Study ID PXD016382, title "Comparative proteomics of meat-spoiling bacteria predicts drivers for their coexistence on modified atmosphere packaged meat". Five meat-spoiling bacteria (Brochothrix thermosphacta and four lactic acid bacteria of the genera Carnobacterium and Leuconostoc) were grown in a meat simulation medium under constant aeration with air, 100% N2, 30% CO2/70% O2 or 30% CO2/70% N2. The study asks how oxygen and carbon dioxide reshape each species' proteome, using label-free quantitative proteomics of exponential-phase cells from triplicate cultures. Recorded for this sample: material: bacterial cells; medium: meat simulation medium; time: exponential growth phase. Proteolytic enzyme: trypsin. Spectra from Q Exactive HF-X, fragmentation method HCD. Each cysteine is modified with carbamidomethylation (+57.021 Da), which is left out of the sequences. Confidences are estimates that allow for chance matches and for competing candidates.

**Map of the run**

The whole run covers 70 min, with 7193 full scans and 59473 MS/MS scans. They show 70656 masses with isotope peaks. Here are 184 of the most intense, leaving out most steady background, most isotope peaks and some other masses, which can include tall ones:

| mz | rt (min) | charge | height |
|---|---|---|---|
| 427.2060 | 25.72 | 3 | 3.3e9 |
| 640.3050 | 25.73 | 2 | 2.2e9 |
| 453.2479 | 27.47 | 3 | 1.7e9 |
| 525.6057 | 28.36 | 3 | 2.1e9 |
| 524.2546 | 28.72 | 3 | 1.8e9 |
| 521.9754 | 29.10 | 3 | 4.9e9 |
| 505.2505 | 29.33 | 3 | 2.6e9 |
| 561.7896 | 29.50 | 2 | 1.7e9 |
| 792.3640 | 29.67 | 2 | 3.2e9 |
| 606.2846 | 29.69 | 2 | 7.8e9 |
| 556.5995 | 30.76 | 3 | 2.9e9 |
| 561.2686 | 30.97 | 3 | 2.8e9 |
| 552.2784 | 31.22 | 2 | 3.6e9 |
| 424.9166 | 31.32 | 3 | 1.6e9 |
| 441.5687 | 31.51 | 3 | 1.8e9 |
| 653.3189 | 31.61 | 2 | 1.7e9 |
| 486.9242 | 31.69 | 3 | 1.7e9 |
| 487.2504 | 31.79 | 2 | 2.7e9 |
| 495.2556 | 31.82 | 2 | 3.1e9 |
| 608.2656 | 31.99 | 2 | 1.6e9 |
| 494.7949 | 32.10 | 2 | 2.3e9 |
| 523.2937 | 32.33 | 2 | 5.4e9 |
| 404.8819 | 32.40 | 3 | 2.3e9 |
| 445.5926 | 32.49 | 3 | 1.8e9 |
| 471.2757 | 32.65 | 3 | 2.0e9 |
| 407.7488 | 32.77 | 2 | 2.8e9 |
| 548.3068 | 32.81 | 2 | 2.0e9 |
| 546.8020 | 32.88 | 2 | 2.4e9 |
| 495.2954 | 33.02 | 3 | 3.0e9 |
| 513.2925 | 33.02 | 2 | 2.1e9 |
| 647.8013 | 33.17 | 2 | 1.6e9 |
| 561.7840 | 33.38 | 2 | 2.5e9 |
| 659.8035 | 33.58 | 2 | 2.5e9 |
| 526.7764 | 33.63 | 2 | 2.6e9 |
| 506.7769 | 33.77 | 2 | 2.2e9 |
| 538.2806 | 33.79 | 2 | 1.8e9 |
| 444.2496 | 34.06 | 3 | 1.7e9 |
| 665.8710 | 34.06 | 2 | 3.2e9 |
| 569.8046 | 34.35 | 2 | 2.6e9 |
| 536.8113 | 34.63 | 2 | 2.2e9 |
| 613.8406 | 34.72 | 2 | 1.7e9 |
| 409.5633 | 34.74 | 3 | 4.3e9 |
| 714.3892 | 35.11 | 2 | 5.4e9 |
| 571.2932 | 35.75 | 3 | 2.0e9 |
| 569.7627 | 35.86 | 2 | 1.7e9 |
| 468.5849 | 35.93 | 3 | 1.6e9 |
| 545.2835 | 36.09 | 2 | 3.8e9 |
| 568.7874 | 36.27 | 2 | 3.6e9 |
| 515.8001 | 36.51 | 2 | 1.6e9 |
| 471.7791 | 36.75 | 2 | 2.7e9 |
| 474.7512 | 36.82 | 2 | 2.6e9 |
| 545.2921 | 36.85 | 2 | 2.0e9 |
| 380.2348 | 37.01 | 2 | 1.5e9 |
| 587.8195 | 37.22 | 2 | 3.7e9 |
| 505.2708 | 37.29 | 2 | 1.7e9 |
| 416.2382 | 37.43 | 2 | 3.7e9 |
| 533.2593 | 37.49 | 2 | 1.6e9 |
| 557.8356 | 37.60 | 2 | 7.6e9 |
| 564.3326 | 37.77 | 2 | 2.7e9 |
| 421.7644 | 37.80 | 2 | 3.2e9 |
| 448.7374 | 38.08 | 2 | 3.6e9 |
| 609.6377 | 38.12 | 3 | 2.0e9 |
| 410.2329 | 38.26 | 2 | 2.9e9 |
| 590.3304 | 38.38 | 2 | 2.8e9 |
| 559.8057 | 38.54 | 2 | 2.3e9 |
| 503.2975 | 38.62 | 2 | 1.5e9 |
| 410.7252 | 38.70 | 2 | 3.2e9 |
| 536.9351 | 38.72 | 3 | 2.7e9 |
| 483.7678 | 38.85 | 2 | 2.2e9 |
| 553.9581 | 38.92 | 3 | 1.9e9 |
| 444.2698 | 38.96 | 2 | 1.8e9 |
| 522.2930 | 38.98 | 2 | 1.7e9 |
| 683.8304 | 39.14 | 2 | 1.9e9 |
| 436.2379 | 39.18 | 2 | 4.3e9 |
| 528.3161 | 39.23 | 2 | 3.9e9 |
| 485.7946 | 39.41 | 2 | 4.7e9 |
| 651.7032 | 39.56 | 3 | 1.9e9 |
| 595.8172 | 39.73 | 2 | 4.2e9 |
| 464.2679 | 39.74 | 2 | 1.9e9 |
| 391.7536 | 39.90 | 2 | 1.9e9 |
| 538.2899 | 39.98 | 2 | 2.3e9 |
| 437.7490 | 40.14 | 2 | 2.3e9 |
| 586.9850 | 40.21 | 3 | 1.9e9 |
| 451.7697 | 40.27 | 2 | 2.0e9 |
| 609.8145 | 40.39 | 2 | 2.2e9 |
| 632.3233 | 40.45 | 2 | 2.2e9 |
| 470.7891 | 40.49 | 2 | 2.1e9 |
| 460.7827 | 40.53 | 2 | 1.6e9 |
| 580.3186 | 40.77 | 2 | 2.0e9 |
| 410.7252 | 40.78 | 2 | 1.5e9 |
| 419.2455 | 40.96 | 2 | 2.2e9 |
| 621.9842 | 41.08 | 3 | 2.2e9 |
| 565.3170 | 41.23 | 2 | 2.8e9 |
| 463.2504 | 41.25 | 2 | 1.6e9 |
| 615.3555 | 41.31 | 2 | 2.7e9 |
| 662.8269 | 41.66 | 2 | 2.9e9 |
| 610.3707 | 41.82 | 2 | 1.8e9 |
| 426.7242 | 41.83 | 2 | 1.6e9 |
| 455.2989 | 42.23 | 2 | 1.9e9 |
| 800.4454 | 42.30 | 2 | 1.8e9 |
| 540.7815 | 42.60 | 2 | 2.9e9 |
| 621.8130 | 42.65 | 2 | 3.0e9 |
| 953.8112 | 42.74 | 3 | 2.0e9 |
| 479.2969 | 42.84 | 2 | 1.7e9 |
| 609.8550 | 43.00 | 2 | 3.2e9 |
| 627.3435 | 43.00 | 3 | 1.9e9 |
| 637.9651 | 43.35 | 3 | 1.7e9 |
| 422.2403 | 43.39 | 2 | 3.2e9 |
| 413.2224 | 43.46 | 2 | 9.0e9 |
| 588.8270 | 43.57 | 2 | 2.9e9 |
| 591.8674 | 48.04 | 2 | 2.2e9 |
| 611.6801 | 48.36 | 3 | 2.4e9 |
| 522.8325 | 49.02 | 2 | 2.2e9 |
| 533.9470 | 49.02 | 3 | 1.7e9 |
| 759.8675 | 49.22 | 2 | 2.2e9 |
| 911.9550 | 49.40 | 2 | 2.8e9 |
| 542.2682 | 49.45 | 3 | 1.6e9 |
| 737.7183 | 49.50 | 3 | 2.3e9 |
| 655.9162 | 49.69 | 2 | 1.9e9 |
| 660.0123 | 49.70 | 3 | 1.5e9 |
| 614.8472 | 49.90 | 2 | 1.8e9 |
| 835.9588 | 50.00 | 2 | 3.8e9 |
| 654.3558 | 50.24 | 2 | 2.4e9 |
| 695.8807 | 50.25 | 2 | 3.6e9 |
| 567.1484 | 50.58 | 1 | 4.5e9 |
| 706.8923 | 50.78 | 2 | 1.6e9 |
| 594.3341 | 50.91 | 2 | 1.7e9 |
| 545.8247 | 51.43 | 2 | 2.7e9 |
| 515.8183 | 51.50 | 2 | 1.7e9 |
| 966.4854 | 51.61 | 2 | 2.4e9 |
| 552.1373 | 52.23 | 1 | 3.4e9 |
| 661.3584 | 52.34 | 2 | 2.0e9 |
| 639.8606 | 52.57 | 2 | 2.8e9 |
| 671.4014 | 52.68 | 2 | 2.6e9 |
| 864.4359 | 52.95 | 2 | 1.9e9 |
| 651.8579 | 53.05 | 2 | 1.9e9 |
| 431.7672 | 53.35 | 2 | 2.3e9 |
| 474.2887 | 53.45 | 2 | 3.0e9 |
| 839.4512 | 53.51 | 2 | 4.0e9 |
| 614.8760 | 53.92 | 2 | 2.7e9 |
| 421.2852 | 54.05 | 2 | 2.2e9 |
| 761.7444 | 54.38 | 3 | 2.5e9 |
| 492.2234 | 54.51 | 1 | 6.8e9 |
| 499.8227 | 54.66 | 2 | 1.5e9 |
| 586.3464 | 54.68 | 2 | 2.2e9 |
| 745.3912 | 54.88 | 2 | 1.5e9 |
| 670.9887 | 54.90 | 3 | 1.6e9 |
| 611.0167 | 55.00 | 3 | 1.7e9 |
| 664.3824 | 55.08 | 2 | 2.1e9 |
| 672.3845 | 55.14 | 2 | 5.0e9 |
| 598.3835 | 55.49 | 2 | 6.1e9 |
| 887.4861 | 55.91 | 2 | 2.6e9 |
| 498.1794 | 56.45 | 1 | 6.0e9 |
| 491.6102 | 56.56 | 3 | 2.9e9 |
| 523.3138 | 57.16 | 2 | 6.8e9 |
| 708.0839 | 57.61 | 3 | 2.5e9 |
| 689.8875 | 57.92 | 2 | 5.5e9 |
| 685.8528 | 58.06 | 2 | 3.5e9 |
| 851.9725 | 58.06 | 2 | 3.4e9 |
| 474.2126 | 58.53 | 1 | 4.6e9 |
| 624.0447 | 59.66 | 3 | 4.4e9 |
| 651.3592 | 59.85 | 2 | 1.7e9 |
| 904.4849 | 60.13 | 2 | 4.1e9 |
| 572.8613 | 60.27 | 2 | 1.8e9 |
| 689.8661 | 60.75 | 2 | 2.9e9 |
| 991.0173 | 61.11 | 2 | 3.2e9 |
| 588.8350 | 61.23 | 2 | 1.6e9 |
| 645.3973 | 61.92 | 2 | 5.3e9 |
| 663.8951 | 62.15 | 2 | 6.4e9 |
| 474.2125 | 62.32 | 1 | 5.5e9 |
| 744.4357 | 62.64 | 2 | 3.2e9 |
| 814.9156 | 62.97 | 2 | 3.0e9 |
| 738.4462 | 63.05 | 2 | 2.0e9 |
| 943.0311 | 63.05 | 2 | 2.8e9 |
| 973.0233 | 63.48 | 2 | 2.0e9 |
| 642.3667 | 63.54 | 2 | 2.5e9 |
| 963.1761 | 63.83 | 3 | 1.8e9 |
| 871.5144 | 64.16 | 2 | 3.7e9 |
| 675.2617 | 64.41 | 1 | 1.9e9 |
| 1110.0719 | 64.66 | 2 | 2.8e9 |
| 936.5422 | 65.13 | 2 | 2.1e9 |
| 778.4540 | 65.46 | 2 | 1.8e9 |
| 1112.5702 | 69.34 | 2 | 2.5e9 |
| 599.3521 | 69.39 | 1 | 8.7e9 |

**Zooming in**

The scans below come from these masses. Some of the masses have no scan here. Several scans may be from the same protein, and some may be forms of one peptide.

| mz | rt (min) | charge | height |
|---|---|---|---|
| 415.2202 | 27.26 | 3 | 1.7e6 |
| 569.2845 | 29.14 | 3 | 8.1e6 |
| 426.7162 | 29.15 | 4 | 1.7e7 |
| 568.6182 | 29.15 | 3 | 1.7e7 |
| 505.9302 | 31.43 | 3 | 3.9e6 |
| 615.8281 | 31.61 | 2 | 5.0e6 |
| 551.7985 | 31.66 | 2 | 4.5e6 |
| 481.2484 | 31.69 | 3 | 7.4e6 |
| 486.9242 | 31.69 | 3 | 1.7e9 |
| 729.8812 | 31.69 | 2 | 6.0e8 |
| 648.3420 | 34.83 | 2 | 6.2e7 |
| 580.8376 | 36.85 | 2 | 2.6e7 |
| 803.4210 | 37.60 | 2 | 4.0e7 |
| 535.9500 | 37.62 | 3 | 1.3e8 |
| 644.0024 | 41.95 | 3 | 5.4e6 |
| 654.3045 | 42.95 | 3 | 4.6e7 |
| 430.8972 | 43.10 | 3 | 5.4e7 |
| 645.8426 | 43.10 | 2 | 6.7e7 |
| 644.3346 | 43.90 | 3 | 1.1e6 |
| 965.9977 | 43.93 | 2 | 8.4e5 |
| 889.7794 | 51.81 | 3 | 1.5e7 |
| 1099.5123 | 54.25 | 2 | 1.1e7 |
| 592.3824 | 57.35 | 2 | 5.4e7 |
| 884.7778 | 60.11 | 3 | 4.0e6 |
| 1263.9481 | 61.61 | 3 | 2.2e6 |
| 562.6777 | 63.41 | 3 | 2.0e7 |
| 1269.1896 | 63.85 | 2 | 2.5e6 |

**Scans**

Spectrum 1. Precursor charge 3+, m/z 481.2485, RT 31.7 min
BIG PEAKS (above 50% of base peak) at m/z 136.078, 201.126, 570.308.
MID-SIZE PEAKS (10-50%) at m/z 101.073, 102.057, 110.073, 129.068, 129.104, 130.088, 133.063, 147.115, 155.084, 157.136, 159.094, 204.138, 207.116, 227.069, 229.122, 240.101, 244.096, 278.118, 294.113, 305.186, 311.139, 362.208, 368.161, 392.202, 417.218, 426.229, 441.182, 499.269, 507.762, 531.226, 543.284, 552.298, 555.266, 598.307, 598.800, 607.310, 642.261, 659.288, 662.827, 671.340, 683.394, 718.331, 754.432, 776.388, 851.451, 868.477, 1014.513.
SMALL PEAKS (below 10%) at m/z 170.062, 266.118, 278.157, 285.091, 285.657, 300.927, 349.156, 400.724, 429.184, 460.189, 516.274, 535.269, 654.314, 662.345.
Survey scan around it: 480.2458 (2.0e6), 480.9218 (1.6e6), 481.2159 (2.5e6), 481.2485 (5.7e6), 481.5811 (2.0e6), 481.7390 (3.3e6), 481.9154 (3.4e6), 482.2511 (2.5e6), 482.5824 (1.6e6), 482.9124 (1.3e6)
First choice: no confident match

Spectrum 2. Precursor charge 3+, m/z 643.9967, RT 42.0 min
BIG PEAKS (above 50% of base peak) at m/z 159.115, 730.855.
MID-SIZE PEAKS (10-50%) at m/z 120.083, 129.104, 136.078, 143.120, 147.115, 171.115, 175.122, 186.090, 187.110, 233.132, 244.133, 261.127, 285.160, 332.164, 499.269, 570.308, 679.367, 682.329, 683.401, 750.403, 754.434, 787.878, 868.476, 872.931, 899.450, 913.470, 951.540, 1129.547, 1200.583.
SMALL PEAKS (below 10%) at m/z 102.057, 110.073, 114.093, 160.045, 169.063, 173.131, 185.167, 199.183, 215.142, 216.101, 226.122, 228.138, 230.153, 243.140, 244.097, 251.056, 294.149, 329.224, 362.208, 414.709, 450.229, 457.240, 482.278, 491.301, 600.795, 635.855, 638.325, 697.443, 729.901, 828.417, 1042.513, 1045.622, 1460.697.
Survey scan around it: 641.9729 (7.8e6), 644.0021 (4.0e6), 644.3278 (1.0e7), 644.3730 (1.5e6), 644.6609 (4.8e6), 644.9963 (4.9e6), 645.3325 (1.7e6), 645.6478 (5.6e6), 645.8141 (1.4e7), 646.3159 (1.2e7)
First choice: WERVEQAYNAIAHGTGK 0.99
From: 2,3-bisphosphoglycerate-independent phosphoglycerate mutase (gpmI, A0A2R7ZYQ7)
Peak assignments: 102.06 [immonium E], 110.07 [immonium H], 129.10 [y1-H2O], 136.08 [immonium Y], 147.12 [y1], 187.11 [y2-NH3], 216.10 [int. GTG], 362.21 [y4], 414.71 [b6(2+)], 450.23 [b7(2+)], 499.27 [y5], 570.31 [y6], 638.33 [p-NH3(3+)], 754.43 [y8], 828.42 [b6], 868.48 [y9], 899.45 [b7]

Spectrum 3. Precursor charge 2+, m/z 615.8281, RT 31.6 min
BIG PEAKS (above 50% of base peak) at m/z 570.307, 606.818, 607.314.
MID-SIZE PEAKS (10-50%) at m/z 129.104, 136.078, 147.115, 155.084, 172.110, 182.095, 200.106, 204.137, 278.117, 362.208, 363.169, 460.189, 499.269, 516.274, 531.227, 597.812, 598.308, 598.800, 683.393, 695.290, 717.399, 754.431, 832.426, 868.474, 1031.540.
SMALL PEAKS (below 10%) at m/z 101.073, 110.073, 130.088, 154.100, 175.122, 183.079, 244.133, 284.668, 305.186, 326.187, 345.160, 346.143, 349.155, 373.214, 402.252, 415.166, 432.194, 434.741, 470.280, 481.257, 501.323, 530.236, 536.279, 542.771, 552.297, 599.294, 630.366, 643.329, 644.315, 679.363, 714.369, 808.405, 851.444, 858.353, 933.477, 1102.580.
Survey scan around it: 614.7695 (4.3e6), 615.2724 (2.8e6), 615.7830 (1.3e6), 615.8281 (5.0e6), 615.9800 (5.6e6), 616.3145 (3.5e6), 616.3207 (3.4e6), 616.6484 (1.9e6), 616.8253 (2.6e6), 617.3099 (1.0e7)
Relative to scan 2, this peptide measures about 699.33 Da lighter. Recurring here: that scan's y1, y4, y5, y6, y8 and y9.
First choice: QAYNAIAHGTGK 0.90
From: 2,3-bisphosphoglycerate-independent phosphoglycerate mutase (gpmI, A0A2R7ZYQ7)
Peak assignments: 101.07 [a1], 110.07 [immonium H], 129.10 [y1-H2O], 130.09 [y1-NH3], 136.08 [immonium Y], 147.12 [y1], 172.11 [a2], 182.10 [b2-H2O], 183.08 [b2-NH3], 200.11 [b2], 204.14 [y2], 278.12 [int. YN], 305.19 [y3], 345.16 [b3-H2O], 346.14 [b3-NH3], 349.16 [int. AYN], 362.21 [y4], 363.17 [b3], 434.74 [y9(2+)], 460.19 [b4-NH3], 481.26 [y5-H2O], 499.27 [y5], 516.27 [y10(2+)], 531.23 [b5-NH3], 542.77 [b11(2+)], 552.30 [y6-H2O], 570.31 [y6], 606.82 [p-H2O(2+)], 607.31 [p-NH3(2+)], 643.33 [b6-H2O], 644.32 [b6-NH3], 683.39 [y7], 714.37 [b7-H2O], 754.43 [y8], 851.44 [y9-NH3], 868.47 [y9], 1031.54 [y10], 1102.58 [y11]

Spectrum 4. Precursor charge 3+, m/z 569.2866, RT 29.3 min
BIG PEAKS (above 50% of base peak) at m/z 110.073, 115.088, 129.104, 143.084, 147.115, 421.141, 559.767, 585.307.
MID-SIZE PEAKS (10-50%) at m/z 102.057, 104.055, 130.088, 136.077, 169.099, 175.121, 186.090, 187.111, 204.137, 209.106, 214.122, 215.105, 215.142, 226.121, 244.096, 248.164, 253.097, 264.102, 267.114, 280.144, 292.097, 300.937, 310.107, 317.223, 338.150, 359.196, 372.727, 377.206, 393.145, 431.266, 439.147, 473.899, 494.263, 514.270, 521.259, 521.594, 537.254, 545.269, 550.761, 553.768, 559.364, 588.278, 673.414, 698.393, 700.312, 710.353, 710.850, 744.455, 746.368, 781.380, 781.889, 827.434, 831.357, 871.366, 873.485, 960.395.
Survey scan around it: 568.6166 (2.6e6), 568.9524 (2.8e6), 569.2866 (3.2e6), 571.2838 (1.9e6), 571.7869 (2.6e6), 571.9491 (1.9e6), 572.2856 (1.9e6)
First choice: AAAAHDYMEANKNIGK isolated at M+2 0.99
From: NAD(P)H-quinone oxidoreductase (MX635_01605, A0AAW8R7P2)
Peak assignments: 102.06 [immonium E], 104.06 [immonium M], 110.07 [immonium H], 115.09 [a2], 129.10 [y1-H2O], 130.09 [y1-NH3], 136.08 [immonium Y], 143.08 [b2], 147.12 [y1], 187.11 [y2-NH3], 204.14 [y2], 214.12 [b3], 280.14 [int. AAH], 317.22 [y3], 372.73 [y7(2+)], 431.27 [y4], 521.26 [y14(3+)], 521.59 [y14(3+)+i], 537.25 [b6], 559.36 [y5], 673.41 [y6], 700.31 [b7], 710.35 [y12(2+)], 710.85 [y12(2+)+i], 781.38 [y14(2+)], 831.36 [b8], 873.49 [y8], 960.40 [b9]

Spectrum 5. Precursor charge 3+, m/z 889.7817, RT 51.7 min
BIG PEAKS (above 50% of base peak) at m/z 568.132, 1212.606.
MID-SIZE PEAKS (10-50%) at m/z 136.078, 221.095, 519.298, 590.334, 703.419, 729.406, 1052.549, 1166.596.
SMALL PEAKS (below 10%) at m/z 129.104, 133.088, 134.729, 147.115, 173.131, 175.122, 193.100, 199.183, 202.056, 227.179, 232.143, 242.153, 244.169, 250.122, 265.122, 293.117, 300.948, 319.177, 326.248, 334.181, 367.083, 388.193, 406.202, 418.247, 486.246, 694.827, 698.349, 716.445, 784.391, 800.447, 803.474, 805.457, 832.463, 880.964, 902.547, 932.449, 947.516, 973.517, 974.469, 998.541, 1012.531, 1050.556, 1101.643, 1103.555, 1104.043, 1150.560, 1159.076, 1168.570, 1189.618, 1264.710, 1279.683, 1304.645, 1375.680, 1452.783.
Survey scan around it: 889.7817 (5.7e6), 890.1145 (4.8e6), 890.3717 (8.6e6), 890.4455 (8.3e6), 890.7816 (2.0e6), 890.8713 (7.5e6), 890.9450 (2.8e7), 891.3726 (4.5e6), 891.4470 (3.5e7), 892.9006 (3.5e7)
First choice: GYIQTLQHAM[Oxidation]NDLNYGEIATVSGR 0.99
From: 2,3-bisphosphoglycerate-independent phosphoglycerate mutase (gpmI, A0A2R7ZYQ7)
Peak assignments: 136.08 [immonium Y], 175.12 [y1], 193.10 [a2], 221.10 [b2], 232.14 [y2], 319.18 [y3], 334.18 [b3], 418.25 [y4], 519.30 [y5], 590.33 [y6], 694.83 [b12(2+)], 703.42 [y7], 832.46 [y8], 932.45 [y17(2+)], 1012.53 [b9], 1052.55 [y10], 1103.56 [y20(2+)], 1166.60 [y11], 1279.68 [y12]
Probably co-isolated: IIVSTYQAVSGAGISAIK, charge 2, m/z 889.52; its peaks: 147.12 [y1], 227.18 [b2], 326.25 [b3], 803.47 [y9], 805.46 [b7], 902.55 [y10], 1101.64 [y12], 1264.71 [y13], 1452.78 [y15]

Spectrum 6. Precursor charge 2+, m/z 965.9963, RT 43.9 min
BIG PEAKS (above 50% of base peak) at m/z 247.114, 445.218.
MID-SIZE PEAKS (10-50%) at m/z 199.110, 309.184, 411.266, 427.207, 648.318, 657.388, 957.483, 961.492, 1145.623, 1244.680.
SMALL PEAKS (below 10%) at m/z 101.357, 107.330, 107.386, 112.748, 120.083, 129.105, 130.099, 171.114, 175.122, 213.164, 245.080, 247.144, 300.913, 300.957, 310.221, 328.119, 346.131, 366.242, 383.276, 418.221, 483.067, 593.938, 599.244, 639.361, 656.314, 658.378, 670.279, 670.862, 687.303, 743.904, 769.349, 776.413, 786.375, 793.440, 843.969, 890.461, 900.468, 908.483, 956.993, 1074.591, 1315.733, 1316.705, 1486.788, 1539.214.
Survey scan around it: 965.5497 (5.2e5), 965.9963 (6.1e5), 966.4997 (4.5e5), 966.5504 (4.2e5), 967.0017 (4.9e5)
First choice: N[Deamidated]ETVGNAVALANKPNFDR 0.99
From: 2,3-bisphosphoglycerate-independent phosphoglycerate mutase (gpmI, A0A2R7ZYQ7)
Peak assignments: 120.08 [immonium F], 175.12 [y1], 245.08 [b2], 328.12 [b3-H2O], 346.13 [b3], 599.24 [b6-NH3], 648.32 [y5], 670.28 [b7-NH3], 687.30 [b7], 743.90 [y14(2+)], 769.35 [b8-NH3], 776.41 [y6], 786.38 [b8], 793.44 [y15(2+)], 843.97 [y16(2+)], 890.46 [y7], 908.48 [y17(2+)], 956.99 [p-H2O(2+)], 957.48 [p-NH3(2+)], 961.49 [y8], 1074.59 [y9], 1145.62 [y10], 1244.68 [y11], 1315.73 [y12], 1486.79 [y14]

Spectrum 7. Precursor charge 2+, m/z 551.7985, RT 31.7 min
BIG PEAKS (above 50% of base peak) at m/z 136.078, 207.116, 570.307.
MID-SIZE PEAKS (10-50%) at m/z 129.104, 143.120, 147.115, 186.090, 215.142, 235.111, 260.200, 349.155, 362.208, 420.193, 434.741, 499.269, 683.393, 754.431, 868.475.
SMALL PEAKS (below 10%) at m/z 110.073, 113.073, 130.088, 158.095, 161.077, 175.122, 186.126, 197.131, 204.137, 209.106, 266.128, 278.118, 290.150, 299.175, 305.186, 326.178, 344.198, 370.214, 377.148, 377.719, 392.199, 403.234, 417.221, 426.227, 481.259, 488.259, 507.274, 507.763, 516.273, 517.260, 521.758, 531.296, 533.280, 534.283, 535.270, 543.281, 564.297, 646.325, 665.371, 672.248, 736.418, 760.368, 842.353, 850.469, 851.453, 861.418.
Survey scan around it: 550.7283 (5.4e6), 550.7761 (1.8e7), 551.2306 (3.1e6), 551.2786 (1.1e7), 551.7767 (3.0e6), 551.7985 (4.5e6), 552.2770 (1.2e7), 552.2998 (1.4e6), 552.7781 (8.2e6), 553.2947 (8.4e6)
Against scan 3, this peptide measures about 128.06 Da lighter. The peaks in common include that scan's y4, y5, y6, y7, y8, y9, y9(2+) and y10(2+). Moved by the same mass: scan 3's b3 to 235.11 (b2 here).
First choice: AYNAIAHGTGK 0.90
From: 2,3-bisphosphoglycerate-independent phosphoglycerate mutase (gpmI, A0A2R7ZYQ7)
Peak assignments: 110.07 [immonium H], 129.10 [y1-H2O], 130.09 [y1-NH3], 136.08 [immonium Y], 147.12 [y1], 158.10 [int. NA-CO], 186.09 [int. NA], 186.13 [y2-H2O], 204.14 [y2], 207.12 [a2], 209.11 [int. AH], 235.11 [b2], 266.13 [int. AHG], 278.12 [int. YN], 299.18 [int. NAI], 305.19 [y3], 344.20 [y4-H2O], 349.16 [b3], 362.21 [y4], 370.21 [int. NAIA], 377.72 [y8(2+)], 392.20 [a4], 420.19 [b4], 426.23 [y9-NH3(2+)], 434.74 [y9(2+)], 481.26 [y5-H2O], 499.27 [y5], 507.27 [y10-H2O(2+)], 507.76 [y10-NH3(2+)], 516.27 [y10(2+)], 533.28 [b5], 543.28 [p-NH3(2+)], 570.31 [y6], 683.39 [y7], 736.42 [y8-H2O], 754.43 [y8], 850.47 [y9-H2O], 851.45 [y9-NH3], 868.48 [y9]

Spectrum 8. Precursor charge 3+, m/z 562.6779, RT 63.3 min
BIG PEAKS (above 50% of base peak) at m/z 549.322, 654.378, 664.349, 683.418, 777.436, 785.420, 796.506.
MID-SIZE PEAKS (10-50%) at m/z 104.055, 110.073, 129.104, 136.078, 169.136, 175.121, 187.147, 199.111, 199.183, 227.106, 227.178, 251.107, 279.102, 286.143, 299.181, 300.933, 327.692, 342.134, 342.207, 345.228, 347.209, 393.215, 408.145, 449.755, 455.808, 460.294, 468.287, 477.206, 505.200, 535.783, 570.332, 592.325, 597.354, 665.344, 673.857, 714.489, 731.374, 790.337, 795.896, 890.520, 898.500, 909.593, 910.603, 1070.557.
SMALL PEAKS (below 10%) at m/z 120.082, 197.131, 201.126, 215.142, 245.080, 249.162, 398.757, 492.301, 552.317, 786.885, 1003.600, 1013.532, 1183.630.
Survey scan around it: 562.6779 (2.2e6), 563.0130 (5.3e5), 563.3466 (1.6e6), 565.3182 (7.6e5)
First choice: SKSPVAIIILDGFGLR 0.99
From: 2,3-bisphosphoglycerate-independent phosphoglycerate mutase (gpmI, A0A2R7ZYQ7)
Peak assignments: 120.08 [immonium F], 169.14 [int. PV-CO], 175.12 [y1], 197.13 [int. PV], 199.11 [b2-NH3], 199.18 [int. II-CO], 227.18 [int. II], 286.14 [b3-NH3], 342.21 [int. ILD], 345.23 [y3], 398.76 [b8(2+)], 492.30 [y4], 549.32 [y5], 552.32 [b6-H2O], 570.33 [b6], 664.35 [y6], 683.42 [b7], 777.44 [y7], 796.51 [b8], 890.52 [y8], 909.59 [b9], 1003.60 [y9]

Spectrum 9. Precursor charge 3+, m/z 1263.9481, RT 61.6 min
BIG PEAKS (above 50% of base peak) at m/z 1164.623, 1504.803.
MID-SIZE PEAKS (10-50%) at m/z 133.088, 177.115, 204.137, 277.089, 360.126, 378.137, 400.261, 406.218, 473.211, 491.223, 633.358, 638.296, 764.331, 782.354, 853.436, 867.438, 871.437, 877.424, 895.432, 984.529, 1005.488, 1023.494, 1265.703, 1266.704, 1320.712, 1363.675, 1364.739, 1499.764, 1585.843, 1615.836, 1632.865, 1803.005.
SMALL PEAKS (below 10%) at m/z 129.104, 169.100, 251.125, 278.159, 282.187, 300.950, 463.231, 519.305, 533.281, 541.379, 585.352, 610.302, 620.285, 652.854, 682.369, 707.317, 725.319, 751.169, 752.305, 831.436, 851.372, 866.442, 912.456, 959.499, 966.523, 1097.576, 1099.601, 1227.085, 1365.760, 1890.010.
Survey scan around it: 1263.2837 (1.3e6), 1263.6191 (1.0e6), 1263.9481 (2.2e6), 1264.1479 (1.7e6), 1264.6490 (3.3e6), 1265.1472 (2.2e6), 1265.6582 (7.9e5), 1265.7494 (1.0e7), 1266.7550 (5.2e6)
First choice: MFDSAEAVIEDSYAAGKM[Oxidation]DEFVVPAIIGNDGQPVGK isolated at M+3 0.90
From: 2,3-bisphosphoglycerate-independent phosphoglycerate mutase (gpmI, A0A2R7ZYQ7)
Peak assignments: 129.10 [y1-H2O], 204.14 [y2], 251.13 [a2], 400.26 [y4], 585.35 [y6], 633.36 [y13(2+)], 682.37 [y7-H2O], 752.31 [b7], 851.37 [b8], 853.44 [y9-H2O], 871.44 [y9], 966.52 [y10-H2O], 984.53 [y10], 1265.70 [y13], 1266.70 [y13+i]

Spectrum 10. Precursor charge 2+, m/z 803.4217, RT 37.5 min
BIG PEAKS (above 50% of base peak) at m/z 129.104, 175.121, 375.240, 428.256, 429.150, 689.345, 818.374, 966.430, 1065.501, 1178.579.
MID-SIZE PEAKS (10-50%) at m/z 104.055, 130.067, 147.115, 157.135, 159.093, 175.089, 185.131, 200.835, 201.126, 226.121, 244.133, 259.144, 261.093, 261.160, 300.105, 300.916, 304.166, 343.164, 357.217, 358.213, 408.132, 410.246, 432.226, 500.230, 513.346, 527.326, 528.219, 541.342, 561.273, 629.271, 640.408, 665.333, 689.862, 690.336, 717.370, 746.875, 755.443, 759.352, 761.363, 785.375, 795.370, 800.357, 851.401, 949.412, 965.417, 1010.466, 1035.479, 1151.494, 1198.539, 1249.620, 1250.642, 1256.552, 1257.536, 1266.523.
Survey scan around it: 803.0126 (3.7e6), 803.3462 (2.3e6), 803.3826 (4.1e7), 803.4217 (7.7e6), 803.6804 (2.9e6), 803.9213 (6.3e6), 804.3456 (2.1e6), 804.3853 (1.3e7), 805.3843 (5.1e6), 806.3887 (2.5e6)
First choice: IDKAIVDGEFQENK 0.99
From: 2,3-bisphosphoglycerate-independent phosphoglycerate mutase (gpmI, A0A2R7ZYQ7)
Peak assignments: 129.10 [y1-H2O], 147.12 [y1], 201.13 [a2], 244.13 [y2-NH3], 261.16 [y2], 357.22 [b3], 410.25 [b4-H2O], 428.26 [b4], 513.35 [a5], 541.34 [b5], 640.41 [b6], 665.33 [y5], 746.88 [y13(2+)], 755.44 [b7], 851.40 [y7], 949.41 [y8-NH3], 966.43 [y8], 1065.50 [y9], 1178.58 [y10], 1249.62 [y11]
Probably co-isolated: IGETHEGASQM[Oxidation]DWMEQEQER, charge 3, m/z 803.01; its peaks: 175.12 [y1], 304.17 [y2], 432.23 [y3], 561.27 [y4], 795.37 [b8], 818.37 [y6], 1010.47 [b10]

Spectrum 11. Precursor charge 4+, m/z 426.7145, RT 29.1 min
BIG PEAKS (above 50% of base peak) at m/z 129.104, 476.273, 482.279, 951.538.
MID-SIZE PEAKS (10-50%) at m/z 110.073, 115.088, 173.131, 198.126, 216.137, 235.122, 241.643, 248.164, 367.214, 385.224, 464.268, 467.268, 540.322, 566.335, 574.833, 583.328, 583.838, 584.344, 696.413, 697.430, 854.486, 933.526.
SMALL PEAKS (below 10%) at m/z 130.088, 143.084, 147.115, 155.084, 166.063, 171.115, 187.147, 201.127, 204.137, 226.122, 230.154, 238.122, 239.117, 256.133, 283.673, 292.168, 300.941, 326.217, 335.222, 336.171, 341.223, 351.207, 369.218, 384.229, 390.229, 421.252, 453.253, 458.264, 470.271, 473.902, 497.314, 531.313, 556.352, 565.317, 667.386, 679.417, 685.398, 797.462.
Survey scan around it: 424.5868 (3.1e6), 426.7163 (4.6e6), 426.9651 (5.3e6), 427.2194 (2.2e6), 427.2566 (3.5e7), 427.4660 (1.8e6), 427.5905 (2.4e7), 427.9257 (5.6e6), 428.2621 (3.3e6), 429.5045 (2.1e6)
First choice: AAAAHDYMEANKNIGK 0.90
From: NAD(P)H-quinone oxidoreductase (MX635_01605, A0AAW8R7P2)
Peak assignments: 110.07 [immonium H], 115.09 [a2], 129.10 [y1-H2O], 130.09 [y1-NH3], 143.08 [b2], 147.12 [y1], 204.14 [y2], 216.14 [y4(2+)], 473.90 [y12(3+)]

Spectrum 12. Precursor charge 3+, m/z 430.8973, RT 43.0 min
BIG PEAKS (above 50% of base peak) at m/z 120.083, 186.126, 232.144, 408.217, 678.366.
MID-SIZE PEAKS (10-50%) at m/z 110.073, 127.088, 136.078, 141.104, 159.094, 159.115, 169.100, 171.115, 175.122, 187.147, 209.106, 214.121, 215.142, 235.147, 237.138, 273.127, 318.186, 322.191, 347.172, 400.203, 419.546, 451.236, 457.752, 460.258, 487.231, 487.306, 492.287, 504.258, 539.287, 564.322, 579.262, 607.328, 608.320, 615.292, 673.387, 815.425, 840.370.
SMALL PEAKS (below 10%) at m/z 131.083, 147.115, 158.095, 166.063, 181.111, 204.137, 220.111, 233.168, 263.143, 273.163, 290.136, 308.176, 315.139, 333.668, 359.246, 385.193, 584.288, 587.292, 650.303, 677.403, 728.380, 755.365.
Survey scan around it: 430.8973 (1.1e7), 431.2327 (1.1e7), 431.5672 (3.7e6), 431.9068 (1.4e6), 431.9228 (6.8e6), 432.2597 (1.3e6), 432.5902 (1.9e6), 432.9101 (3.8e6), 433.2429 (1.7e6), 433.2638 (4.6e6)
First choice: NVYVHAFLDGR 0.99
From: 2,3-bisphosphoglycerate-independent phosphoglycerate mutase (gpmI, A0A2R7ZYQ7)
Peak assignments: 110.07 [immonium H], 120.08 [immonium F], 136.08 [immonium Y], 158.10 [y1-NH3], 175.12 [y1], 181.11 [int. HA-CO], 186.13 [a2], 209.11 [int. HA], 214.12 [b2], 232.14 [y2], 235.15 [int. VY-CO], 237.14 [int. VH], 263.14 [int. VY], 308.18 [int. VHA], 347.17 [y3], 400.20 [int. YVH], 408.22 [y7(2+)], 457.75 [y8(2+)], 460.26 [y4], 539.29 [y9(2+)], 607.33 [y5], 678.37 [y6], 815.43 [y7]

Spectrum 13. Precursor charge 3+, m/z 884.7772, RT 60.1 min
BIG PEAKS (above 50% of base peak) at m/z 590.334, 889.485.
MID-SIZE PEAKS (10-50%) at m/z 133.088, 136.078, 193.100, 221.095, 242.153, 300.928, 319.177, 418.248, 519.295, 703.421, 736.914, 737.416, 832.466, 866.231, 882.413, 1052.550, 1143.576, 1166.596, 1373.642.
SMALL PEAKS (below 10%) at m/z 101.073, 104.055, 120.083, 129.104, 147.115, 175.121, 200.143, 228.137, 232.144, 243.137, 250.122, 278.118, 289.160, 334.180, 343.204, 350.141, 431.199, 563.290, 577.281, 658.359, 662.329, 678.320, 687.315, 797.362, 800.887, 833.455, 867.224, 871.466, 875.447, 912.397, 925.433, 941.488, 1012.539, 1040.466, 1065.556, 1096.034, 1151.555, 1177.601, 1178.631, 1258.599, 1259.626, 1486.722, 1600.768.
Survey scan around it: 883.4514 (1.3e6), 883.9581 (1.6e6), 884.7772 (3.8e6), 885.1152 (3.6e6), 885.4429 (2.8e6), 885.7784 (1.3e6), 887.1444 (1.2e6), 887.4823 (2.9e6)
Relative to scan 5, the neutral mass is about 15.01 Da lighter. Recurring here: that scan's y3, y4, y5, y6, y7, y8, y10 and y11. Moved by the same mass, divided by the ion's charge: scan 5's b12(2+) to 687.32, y20(2+) to 1096.03.
First choice: GYIQTLQHAMN[Deamidated]DLNYGEIATVSGR 0.98
From: 2,3-bisphosphoglycerate-independent phosphoglycerate mutase (gpmI, A0A2R7ZYQ7)
Peak assignments: 101.07 [immonium Q], 104.06 [immonium M], 136.08 [immonium Y], 175.12 [y1], 193.10 [a2], 200.14 [int. LN-CO], 221.10 [b2], 228.14 [int. LN], 232.14 [y2], 242.15 [int. IQ], 243.14 [int. EI], 250.12 [int. NY-CO], 278.12 [int. NY], 319.18 [y3], 334.18 [b3], 343.20 [y7-H2O(2+)], 350.14 [int. YGE], 418.25 [y4], 519.30 [y5], 563.29 [b5], 590.33 [y6], 658.36 [b6-H2O], 678.32 [b12-H2O(2+)], 687.32 [b12(2+)], 703.42 [y7], 800.89 [b14(2+)], 832.47 [y8], 871.47 [y9-H2O], 882.41 [b15(2+)], 889.49 [y9], 941.49 [b8], 1012.54 [b9], 1052.55 [y10], 1096.03 [y20(2+)], 1143.58 [b10], 1151.56 [y21-NH3(2+)], 1166.60 [y11], 1258.60 [b11], 1373.64 [b12], 1486.72 [b13], 1600.77 [b14]

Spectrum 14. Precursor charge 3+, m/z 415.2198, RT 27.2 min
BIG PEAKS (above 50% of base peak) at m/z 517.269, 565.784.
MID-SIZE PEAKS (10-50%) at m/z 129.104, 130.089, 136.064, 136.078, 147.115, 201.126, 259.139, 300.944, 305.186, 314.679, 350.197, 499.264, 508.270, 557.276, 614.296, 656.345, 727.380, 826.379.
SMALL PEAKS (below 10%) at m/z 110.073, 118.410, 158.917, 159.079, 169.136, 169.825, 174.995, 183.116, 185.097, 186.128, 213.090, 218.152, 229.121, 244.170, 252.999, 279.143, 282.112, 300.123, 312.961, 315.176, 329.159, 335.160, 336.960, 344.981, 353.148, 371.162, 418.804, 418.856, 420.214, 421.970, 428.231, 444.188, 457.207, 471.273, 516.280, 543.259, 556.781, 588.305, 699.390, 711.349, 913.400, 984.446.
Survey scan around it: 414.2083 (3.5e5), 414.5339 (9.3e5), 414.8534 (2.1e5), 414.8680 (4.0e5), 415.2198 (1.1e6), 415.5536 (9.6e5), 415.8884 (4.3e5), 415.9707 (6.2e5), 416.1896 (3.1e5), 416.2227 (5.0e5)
First choice: LDGRDVAPDSAK 0.99
From: 2,3-bisphosphoglycerate-independent phosphoglycerate mutase (gpmI, A0A2R7ZYQ7)
Peak assignments: 129.10 [y1-H2O], 130.09 [y1-NH3], 147.12 [y1], 159.08 [int. SA], 201.13 [a2], 213.09 [int. PD], 218.15 [y2], 229.12 [b2], 259.14 [y5(2+)], 279.14 [b5(2+)], 282.11 [int. PDS-H2O], 300.12 [int. PDS], 305.19 [y3], 329.16 [int. DGR], 371.16 [int. APDS], 420.21 [y4], 428.23 [int. GRDV], 444.19 [int. DGRD], 499.26 [y10-H2O(2+)], 508.27 [y10(2+)], 517.27 [y5], 556.78 [y11-H2O(2+)], 557.28 [b5], 565.78 [y11(2+)], 588.31 [y6], 656.35 [b6], 699.39 [a7], 727.38 [b7]

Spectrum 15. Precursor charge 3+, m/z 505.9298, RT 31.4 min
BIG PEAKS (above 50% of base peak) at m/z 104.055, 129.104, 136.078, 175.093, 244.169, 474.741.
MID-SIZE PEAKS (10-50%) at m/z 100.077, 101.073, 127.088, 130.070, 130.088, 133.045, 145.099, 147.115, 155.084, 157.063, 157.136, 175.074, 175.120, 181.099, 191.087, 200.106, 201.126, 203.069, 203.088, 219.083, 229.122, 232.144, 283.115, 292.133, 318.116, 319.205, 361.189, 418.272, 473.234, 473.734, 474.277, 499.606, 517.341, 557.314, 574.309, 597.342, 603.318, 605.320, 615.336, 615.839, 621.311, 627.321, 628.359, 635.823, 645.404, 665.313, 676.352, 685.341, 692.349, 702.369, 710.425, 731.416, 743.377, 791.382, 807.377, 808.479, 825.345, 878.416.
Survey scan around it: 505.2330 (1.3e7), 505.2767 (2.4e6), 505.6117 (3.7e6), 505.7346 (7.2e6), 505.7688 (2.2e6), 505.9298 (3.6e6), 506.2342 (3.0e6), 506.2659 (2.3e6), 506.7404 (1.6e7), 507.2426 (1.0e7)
First choice: no reliable match

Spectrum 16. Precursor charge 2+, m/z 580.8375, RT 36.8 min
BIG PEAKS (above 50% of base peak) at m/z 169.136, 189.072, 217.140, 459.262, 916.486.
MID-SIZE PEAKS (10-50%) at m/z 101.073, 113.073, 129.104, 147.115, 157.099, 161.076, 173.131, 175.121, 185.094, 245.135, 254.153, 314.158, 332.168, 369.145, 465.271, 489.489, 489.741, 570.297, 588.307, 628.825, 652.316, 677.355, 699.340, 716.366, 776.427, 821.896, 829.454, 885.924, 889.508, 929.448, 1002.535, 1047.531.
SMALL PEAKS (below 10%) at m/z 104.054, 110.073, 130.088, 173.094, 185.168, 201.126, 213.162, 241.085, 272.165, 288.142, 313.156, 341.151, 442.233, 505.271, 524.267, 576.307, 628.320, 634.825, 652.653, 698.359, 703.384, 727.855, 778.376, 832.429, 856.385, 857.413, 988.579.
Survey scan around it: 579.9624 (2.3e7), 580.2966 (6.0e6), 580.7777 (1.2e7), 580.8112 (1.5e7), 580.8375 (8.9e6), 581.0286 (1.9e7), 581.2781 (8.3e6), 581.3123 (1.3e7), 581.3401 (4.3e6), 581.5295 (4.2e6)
First choice: ATVIVTAGSVDK 0.90
From: NAD(P)H-quinone oxidoreductase (MX635_01605, A0AAW8R7P2)
Peak assignments: 129.10 [y1-H2O], 130.09 [y1-NH3], 147.12 [y1], 173.09 [b2], 254.15 [b3-H2O], 272.17 [b3], 505.27 [y5], 576.31 [y6], 677.36 [y7], 776.43 [y8], 889.51 [y9], 988.58 [y10]

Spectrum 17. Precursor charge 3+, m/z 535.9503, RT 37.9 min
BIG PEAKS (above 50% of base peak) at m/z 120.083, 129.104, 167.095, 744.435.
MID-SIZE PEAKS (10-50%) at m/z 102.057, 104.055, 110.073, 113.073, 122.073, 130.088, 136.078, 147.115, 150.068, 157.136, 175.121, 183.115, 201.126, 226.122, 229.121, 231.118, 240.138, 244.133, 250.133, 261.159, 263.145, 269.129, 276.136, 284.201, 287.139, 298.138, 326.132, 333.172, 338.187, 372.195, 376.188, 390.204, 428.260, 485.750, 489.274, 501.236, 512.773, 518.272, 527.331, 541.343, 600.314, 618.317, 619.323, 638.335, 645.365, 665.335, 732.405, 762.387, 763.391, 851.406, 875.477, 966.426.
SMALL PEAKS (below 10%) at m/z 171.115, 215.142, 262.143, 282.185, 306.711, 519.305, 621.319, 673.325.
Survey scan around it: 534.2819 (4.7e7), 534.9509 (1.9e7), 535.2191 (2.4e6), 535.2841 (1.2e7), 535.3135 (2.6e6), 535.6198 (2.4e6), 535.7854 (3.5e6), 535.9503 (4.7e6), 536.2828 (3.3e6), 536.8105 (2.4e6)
Same neutral mass as scan 10, at another charge and at about the same time. Recurring here: that scan's b4, b5, y1, y2, y5, y7 and y8.
First choice: IDKAIVDGEFQENK 0.99
From: 2,3-bisphosphoglycerate-independent phosphoglycerate mutase (gpmI, A0A2R7ZYQ7)
Peak assignments: 102.06 [immonium E], 120.08 [immonium F], 129.10 [y1-H2O], 130.09 [y1-NH3], 147.12 [y1], 201.13 [a2], 229.12 [b2], 244.13 [y2-NH3], 261.16 [y2], 284.20 [int. AIV], 333.17 [y5(2+)], 372.20 [y3-H2O], 390.20 [y3], 428.26 [b4], 501.24 [y4-NH3], 541.34 [b5], 600.31 [b11-NH3(2+)], 665.34 [y5], 851.41 [y7], 966.43 [y8]

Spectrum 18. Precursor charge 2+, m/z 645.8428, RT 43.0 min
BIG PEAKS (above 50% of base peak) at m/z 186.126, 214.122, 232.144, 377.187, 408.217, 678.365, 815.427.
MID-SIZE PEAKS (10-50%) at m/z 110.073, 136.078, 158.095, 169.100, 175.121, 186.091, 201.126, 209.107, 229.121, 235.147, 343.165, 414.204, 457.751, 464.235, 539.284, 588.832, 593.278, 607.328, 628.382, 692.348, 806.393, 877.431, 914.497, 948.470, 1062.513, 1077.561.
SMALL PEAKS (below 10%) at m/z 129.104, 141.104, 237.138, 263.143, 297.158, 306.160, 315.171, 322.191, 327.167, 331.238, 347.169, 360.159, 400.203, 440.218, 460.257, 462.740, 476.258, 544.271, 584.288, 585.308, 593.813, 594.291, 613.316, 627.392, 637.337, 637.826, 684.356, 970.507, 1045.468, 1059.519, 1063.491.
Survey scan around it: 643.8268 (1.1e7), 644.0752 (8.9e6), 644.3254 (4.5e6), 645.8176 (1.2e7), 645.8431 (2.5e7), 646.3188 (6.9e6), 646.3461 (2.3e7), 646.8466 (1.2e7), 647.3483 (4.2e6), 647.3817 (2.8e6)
The same neutral mass as scan 12, at another charge and at about the same time. Recurring here: that scan's y3, y4, y5, y6, y7, y7(2+), y8(2+) and y9(2+).
First choice: NVYVHAFLDGR 0.99
From: 2,3-bisphosphoglycerate-independent phosphoglycerate mutase (gpmI, A0A2R7ZYQ7)
Peak assignments: 110.07 [immonium H], 136.08 [immonium Y], 158.10 [y1-NH3], 175.12 [y1], 186.13 [a2], 201.13 [int. LD-CO], 209.11 [int. HA], 214.12 [b2], 229.12 [int. LD], 232.14 [y2], 235.15 [int. VY-CO], 237.14 [int. VH], 263.14 [int. VY], 347.17 [y3], 360.16 [b3-NH3], 377.19 [b3], 400.20 [int. YVH], 408.22 [y7(2+)], 457.75 [y8(2+)], 460.26 [y4], 476.26 [b4], 539.28 [y9(2+)], 607.33 [y5], 613.32 [b5], 678.37 [y6], 684.36 [b6], 815.43 [y7], 914.50 [y8], 1077.56 [y9]

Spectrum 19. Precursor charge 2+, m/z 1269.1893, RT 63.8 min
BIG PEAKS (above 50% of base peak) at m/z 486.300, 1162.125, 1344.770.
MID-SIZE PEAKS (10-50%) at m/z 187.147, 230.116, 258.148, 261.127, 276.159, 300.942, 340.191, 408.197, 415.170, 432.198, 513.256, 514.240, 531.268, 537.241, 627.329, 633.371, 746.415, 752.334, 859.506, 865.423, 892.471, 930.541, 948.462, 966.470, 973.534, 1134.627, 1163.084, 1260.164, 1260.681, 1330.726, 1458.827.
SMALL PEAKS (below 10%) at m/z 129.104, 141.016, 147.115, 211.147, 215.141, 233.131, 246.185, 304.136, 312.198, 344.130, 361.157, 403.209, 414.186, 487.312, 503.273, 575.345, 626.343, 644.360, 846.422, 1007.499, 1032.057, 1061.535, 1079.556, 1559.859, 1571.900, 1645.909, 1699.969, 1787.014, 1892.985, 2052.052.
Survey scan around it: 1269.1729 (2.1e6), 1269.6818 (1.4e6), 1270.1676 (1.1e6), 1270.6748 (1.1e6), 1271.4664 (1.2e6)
First choice: TLPYFESGAIKPIIDCVFPLEK 0.99
From: NAD(P)H-quinone oxidoreductase (MX635_01605, A0AAW8R7P2)
Peak assignments: 129.10 [y1-H2O], 147.12 [y1], 187.15 [a2], 211.15 [int. LP], 215.14 [b2], 233.13 [int. PY-CO], 258.15 [y2-H2O], 261.13 [int. PY], 276.16 [y2], 312.20 [b3], 340.19 [int. PLE], 408.20 [int. PYF], 486.30 [y4], 537.24 [int. PYFE], 633.37 [y5], 892.47 [y7], 948.46 [b9-H2O], 966.47 [b9], 1007.50 [y8], 1032.06 [y18(2+)], 1061.54 [b10-H2O], 1079.56 [b10], 1162.13 [y20(2+)], 1260.68 [p-NH3(2+)], 1330.73 [y11], 1458.83 [y12], 1571.90 [y13], 1645.91 [b15], 1699.97 [y15], 1787.01 [y16]

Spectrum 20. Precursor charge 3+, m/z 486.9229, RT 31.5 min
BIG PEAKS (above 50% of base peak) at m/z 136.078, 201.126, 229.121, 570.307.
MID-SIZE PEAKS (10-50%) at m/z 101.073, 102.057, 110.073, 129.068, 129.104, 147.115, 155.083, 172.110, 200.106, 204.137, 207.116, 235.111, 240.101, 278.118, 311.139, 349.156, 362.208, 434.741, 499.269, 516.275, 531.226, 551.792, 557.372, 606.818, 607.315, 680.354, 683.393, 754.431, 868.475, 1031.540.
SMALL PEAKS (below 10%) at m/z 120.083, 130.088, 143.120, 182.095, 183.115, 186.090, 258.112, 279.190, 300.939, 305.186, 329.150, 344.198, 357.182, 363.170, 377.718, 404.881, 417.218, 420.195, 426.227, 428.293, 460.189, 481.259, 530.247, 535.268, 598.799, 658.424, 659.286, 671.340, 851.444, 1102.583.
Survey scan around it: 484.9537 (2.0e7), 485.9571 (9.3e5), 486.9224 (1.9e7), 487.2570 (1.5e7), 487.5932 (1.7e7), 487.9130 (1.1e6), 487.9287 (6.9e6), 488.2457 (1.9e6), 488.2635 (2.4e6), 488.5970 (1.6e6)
Compared with scan 3, this peptide measures about 228.11 Da heavier. Shared peaks include that scan's y6, y7, y8, y9, y9(2+), y10, y10(2+) and y11.
First choice: VEQAYNAIAHGTGK 0.99
From: 2,3-bisphosphoglycerate-independent phosphoglycerate mutase (gpmI, A0A2R7ZYQ7)
Peak assignments: 101.07 [immonium Q], 102.06 [immonium E], 110.07 [immonium H], 129.10 [y1-H2O], 130.09 [y1-NH3], 136.08 [immonium Y], 147.12 [y1], 172.11 [int. QA-CO], 186.09 [int. NA], 200.11 [int. QA], 201.13 [a2], 204.14 [y2], 207.12 [int. AY-CO], 229.12 [b2], 235.11 [int. AY], 240.10 [int. EQ-H2O], 258.11 [int. EQ], 278.12 [int. YN], 305.19 [y3], 311.14 [int. EQA-H2O], 329.15 [int. EQA], 344.20 [y4-H2O], 349.16 [int. AYN], 357.18 [b3], 362.21 [y4], 363.17 [int. QAY], 377.72 [y8(2+)], 420.20 [int. AYNA], 426.23 [y9-NH3(2+)], 434.74 [y9(2+)], 481.26 [y5-H2O], 499.27 [y5], 516.28 [y10(2+)], 551.79 [y11(2+)], 570.31 [y6], 606.82 [y12-H2O(2+)], 607.32 [y12-NH3(2+)], 671.34 [y13-H2O(2+)], 683.39 [y7], 754.43 [y8], 851.44 [y9-NH3], 868.48 [y9], 1031.54 [y10], 1102.58 [y11]

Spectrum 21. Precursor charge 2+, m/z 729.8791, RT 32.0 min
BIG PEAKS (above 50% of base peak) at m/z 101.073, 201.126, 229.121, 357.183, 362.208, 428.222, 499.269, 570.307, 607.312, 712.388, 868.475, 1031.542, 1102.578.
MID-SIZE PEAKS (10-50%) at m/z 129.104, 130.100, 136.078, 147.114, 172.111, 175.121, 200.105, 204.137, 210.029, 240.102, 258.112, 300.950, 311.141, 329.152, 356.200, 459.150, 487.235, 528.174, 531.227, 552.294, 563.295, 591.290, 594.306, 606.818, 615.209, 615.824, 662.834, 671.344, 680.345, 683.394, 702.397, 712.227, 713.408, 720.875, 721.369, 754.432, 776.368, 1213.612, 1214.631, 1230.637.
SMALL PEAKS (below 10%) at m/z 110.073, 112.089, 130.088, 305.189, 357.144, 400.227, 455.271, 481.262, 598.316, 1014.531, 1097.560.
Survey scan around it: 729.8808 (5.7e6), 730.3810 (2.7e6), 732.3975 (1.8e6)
The same neutral mass as scan 20, in a different charge state and at about the same time. Recurring here: that scan's y4, y5, y6, y7, y8, y9, y10 and y11.
First choice: VEQAYNAIAHGTGK 0.99
From: 2,3-bisphosphoglycerate-independent phosphoglycerate mutase (gpmI, A0A2R7ZYQ7)
Peak assignments: 101.07 [immonium Q], 110.07 [immonium H], 129.10 [y1-H2O], 130.09 [y1-NH3], 136.08 [immonium Y], 147.11 [y1], 172.11 [int. QA-CO], 200.11 [int. QA], 201.13 [a2], 204.14 [y2], 229.12 [b2], 240.10 [int. EQ-H2O], 258.11 [int. EQ], 305.19 [y3], 311.14 [int. EQA-H2O], 329.15 [int. EQA], 357.18 [b3], 362.21 [y4], 400.23 [a4], 428.22 [b4], 481.26 [y5-H2O], 499.27 [y5], 552.29 [y6-H2O], 570.31 [y6], 591.29 [b5], 606.82 [y12-H2O(2+)], 607.31 [y12-NH3(2+)], 615.82 [y12(2+)], 671.34 [y13-H2O(2+)], 680.35 [y13(2+)], 683.39 [y7], 720.88 [p-H2O(2+)], 721.37 [p-NH3(2+)], 754.43 [y8], 776.37 [b7], 868.48 [y9], 1031.54 [y10], 1097.56 [b10], 1102.58 [y11], 1213.61 [y12-NH3], 1230.64 [y12]

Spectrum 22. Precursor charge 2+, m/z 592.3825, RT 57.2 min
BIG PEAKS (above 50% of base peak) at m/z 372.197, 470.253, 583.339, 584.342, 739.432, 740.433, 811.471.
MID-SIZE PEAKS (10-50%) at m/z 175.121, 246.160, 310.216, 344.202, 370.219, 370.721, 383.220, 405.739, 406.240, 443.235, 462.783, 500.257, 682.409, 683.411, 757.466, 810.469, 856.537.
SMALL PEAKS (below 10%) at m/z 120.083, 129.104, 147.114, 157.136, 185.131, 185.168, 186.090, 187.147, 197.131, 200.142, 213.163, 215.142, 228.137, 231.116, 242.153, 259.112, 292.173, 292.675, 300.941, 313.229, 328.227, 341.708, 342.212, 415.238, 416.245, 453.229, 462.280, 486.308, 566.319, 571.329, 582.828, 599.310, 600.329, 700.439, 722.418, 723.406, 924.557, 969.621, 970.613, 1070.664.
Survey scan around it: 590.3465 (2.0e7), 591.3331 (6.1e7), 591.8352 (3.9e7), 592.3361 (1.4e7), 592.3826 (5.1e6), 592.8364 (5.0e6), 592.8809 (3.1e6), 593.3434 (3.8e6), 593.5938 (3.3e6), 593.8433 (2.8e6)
First choice: ITLVGTLLTPR 0.99
From: NAD(P)H-quinone oxidoreductase (MX635_01605, A0AAW8R7P2)
Peak assignments: 175.12 [y1], 187.15 [a2], 197.13 [b2-H2O], 215.14 [b2], 310.22 [b3-H2O], 328.23 [b3], 342.21 [y6-NH3(2+)], 370.72 [y7-NH3(2+)], 486.31 [y4], 683.41 [y6-NH3], 700.44 [y6], 740.43 [y7-NH3], 757.47 [y7], 856.54 [y8], 969.62 [y9], 1070.66 [y10]

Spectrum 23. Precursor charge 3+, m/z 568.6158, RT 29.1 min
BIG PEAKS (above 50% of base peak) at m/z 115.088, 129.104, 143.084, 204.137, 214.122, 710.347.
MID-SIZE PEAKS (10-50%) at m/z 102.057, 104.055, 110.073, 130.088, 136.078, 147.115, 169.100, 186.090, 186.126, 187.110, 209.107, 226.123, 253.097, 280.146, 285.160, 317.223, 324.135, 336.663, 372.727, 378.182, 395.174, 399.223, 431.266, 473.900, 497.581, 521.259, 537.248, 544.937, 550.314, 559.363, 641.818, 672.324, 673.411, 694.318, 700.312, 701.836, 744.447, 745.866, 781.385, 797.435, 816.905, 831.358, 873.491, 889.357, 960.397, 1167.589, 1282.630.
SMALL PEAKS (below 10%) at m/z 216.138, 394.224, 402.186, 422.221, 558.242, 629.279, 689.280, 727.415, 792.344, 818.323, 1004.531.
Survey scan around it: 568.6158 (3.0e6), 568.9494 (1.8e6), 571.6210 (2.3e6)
The same neutral mass as scan 11, in a different charge state and at about the same time. Shared peaks include scan 11's b2, y1, y2 and y4(2+).
First choice: AAAAHDYMEANKNIGK 0.90
From: NAD(P)H-quinone oxidoreductase (MX635_01605, A0AAW8R7P2)
Peak assignments: 102.06 [immonium E], 104.06 [immonium M], 110.07 [immonium H], 115.09 [a2], 129.10 [y1-H2O], 130.09 [y1-NH3], 136.08 [immonium Y], 143.08 [b2], 147.12 [y1], 186.09 [int. AN], 186.13 [a3], 187.11 [y2-NH3], 204.14 [y2], 209.11 [int. AH], 214.12 [b3], 216.14 [y4(2+)], 253.10 [int. HD], 280.15 [int. AAH], 285.16 [b4], 317.22 [y3], 324.14 [int. AHD], 372.73 [y7(2+)], 394.22 [a5], 395.17 [int. AAHD], 422.22 [b5], 431.27 [y4], 497.58 [y13(3+)], 521.26 [y14(3+)], 537.25 [b6], 544.94 [y15(3+)], 559.36 [y5], 641.82 [y11(2+)], 673.41 [y6], 694.32 [b13(2+)], 700.31 [b7], 701.84 [y12-NH3(2+)], 710.35 [y12(2+)], 727.42 [y7-NH3], 744.45 [y7], 745.87 [y13(2+)], 781.39 [y14(2+)], 816.91 [y15(2+)], 831.36 [b8], 873.49 [y8], 960.40 [b9], 1004.53 [y9], 1167.59 [y10], 1282.63 [y11]

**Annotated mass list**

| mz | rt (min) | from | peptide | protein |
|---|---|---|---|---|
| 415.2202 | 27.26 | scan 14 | LDGRDVAPDSAK | gpmI |
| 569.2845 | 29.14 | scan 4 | AAAAHDYMEANKNIGK isolated at M+2 | NAD(P)H-quinone oxidoreductase (A0AAW8R7P2) |
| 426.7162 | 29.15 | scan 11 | AAAAHDYMEANKNIGK | NAD(P)H-quinone oxidoreductase (A0AAW8R7P2) |
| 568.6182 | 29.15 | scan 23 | AAAAHDYMEANKNIGK | NAD(P)H-quinone oxidoreductase (A0AAW8R7P2) |
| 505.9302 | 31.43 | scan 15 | not assigned | - |
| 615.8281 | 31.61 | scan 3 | QAYNAIAHGTGK | gpmI |
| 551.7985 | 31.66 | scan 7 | AYNAIAHGTGK | gpmI |
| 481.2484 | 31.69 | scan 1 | not assigned | - |
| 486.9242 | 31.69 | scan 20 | VEQAYNAIAHGTGK | gpmI |
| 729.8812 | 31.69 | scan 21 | VEQAYNAIAHGTGK | gpmI |
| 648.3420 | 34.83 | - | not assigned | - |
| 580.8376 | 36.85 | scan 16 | ATVIVTAGSVDK | NAD(P)H-quinone oxidoreductase (A0AAW8R7P2) |
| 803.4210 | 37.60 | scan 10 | IDKAIVDGEFQENK | gpmI |
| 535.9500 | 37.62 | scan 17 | IDKAIVDGEFQENK | gpmI |
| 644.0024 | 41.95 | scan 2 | WERVEQAYNAIAHGTGK | gpmI |
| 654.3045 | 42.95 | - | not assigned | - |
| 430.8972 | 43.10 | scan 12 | NVYVHAFLDGR | gpmI |
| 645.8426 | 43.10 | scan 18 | NVYVHAFLDGR | gpmI |
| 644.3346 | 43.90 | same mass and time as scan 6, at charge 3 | N[Deamidated]ETVGNAVALANKPNFDR | gpmI |
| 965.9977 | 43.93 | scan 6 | N[Deamidated]ETVGNAVALANKPNFDR | gpmI |
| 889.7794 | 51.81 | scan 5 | GYIQTLQHAM[Oxidation]NDLNYGEIATVSGR | gpmI |
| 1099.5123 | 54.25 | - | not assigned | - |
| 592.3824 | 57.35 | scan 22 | ITLVGTLLTPR | NAD(P)H-quinone oxidoreductase (A0AAW8R7P2) |
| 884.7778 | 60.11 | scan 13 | GYIQTLQHAMN[Deamidated]DLNYGEIATVSGR | gpmI |
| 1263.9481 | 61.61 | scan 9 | MFDSAEAVIEDSYAAGKM[Oxidation]DEFVVPAIIGNDGQPVGK isolated at M+3 | gpmI |
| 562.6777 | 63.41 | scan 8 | SKSPVAIIILDGFGLR | gpmI |
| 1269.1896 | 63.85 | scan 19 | TLPYFESGAIKPIIDCVFPLEK | NAD(P)H-quinone oxidoreductase (A0AAW8R7P2) |

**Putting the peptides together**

- Scans 2, 3, 5, 6, 7, 8, 9, 10, 12, 13, 14, 17, 18, 20 and 21: 11 peptides of 2,3-bisphosphoglycerate-independent phosphoglycerate mutase (gpmI, A0A2R7ZYQ7). These scans cover residues 2-35, 82-95, 143-185 and 195-247 of its 509 residues.
- Scans 4, 11, 16, 19, 22 and 23: 4 peptides of NAD(P)H-quinone oxidoreductase (MX635_01605, A0AAW8R7P2). These scans cover residues 164-175, 257-267 and 283-320 of its 327 residues.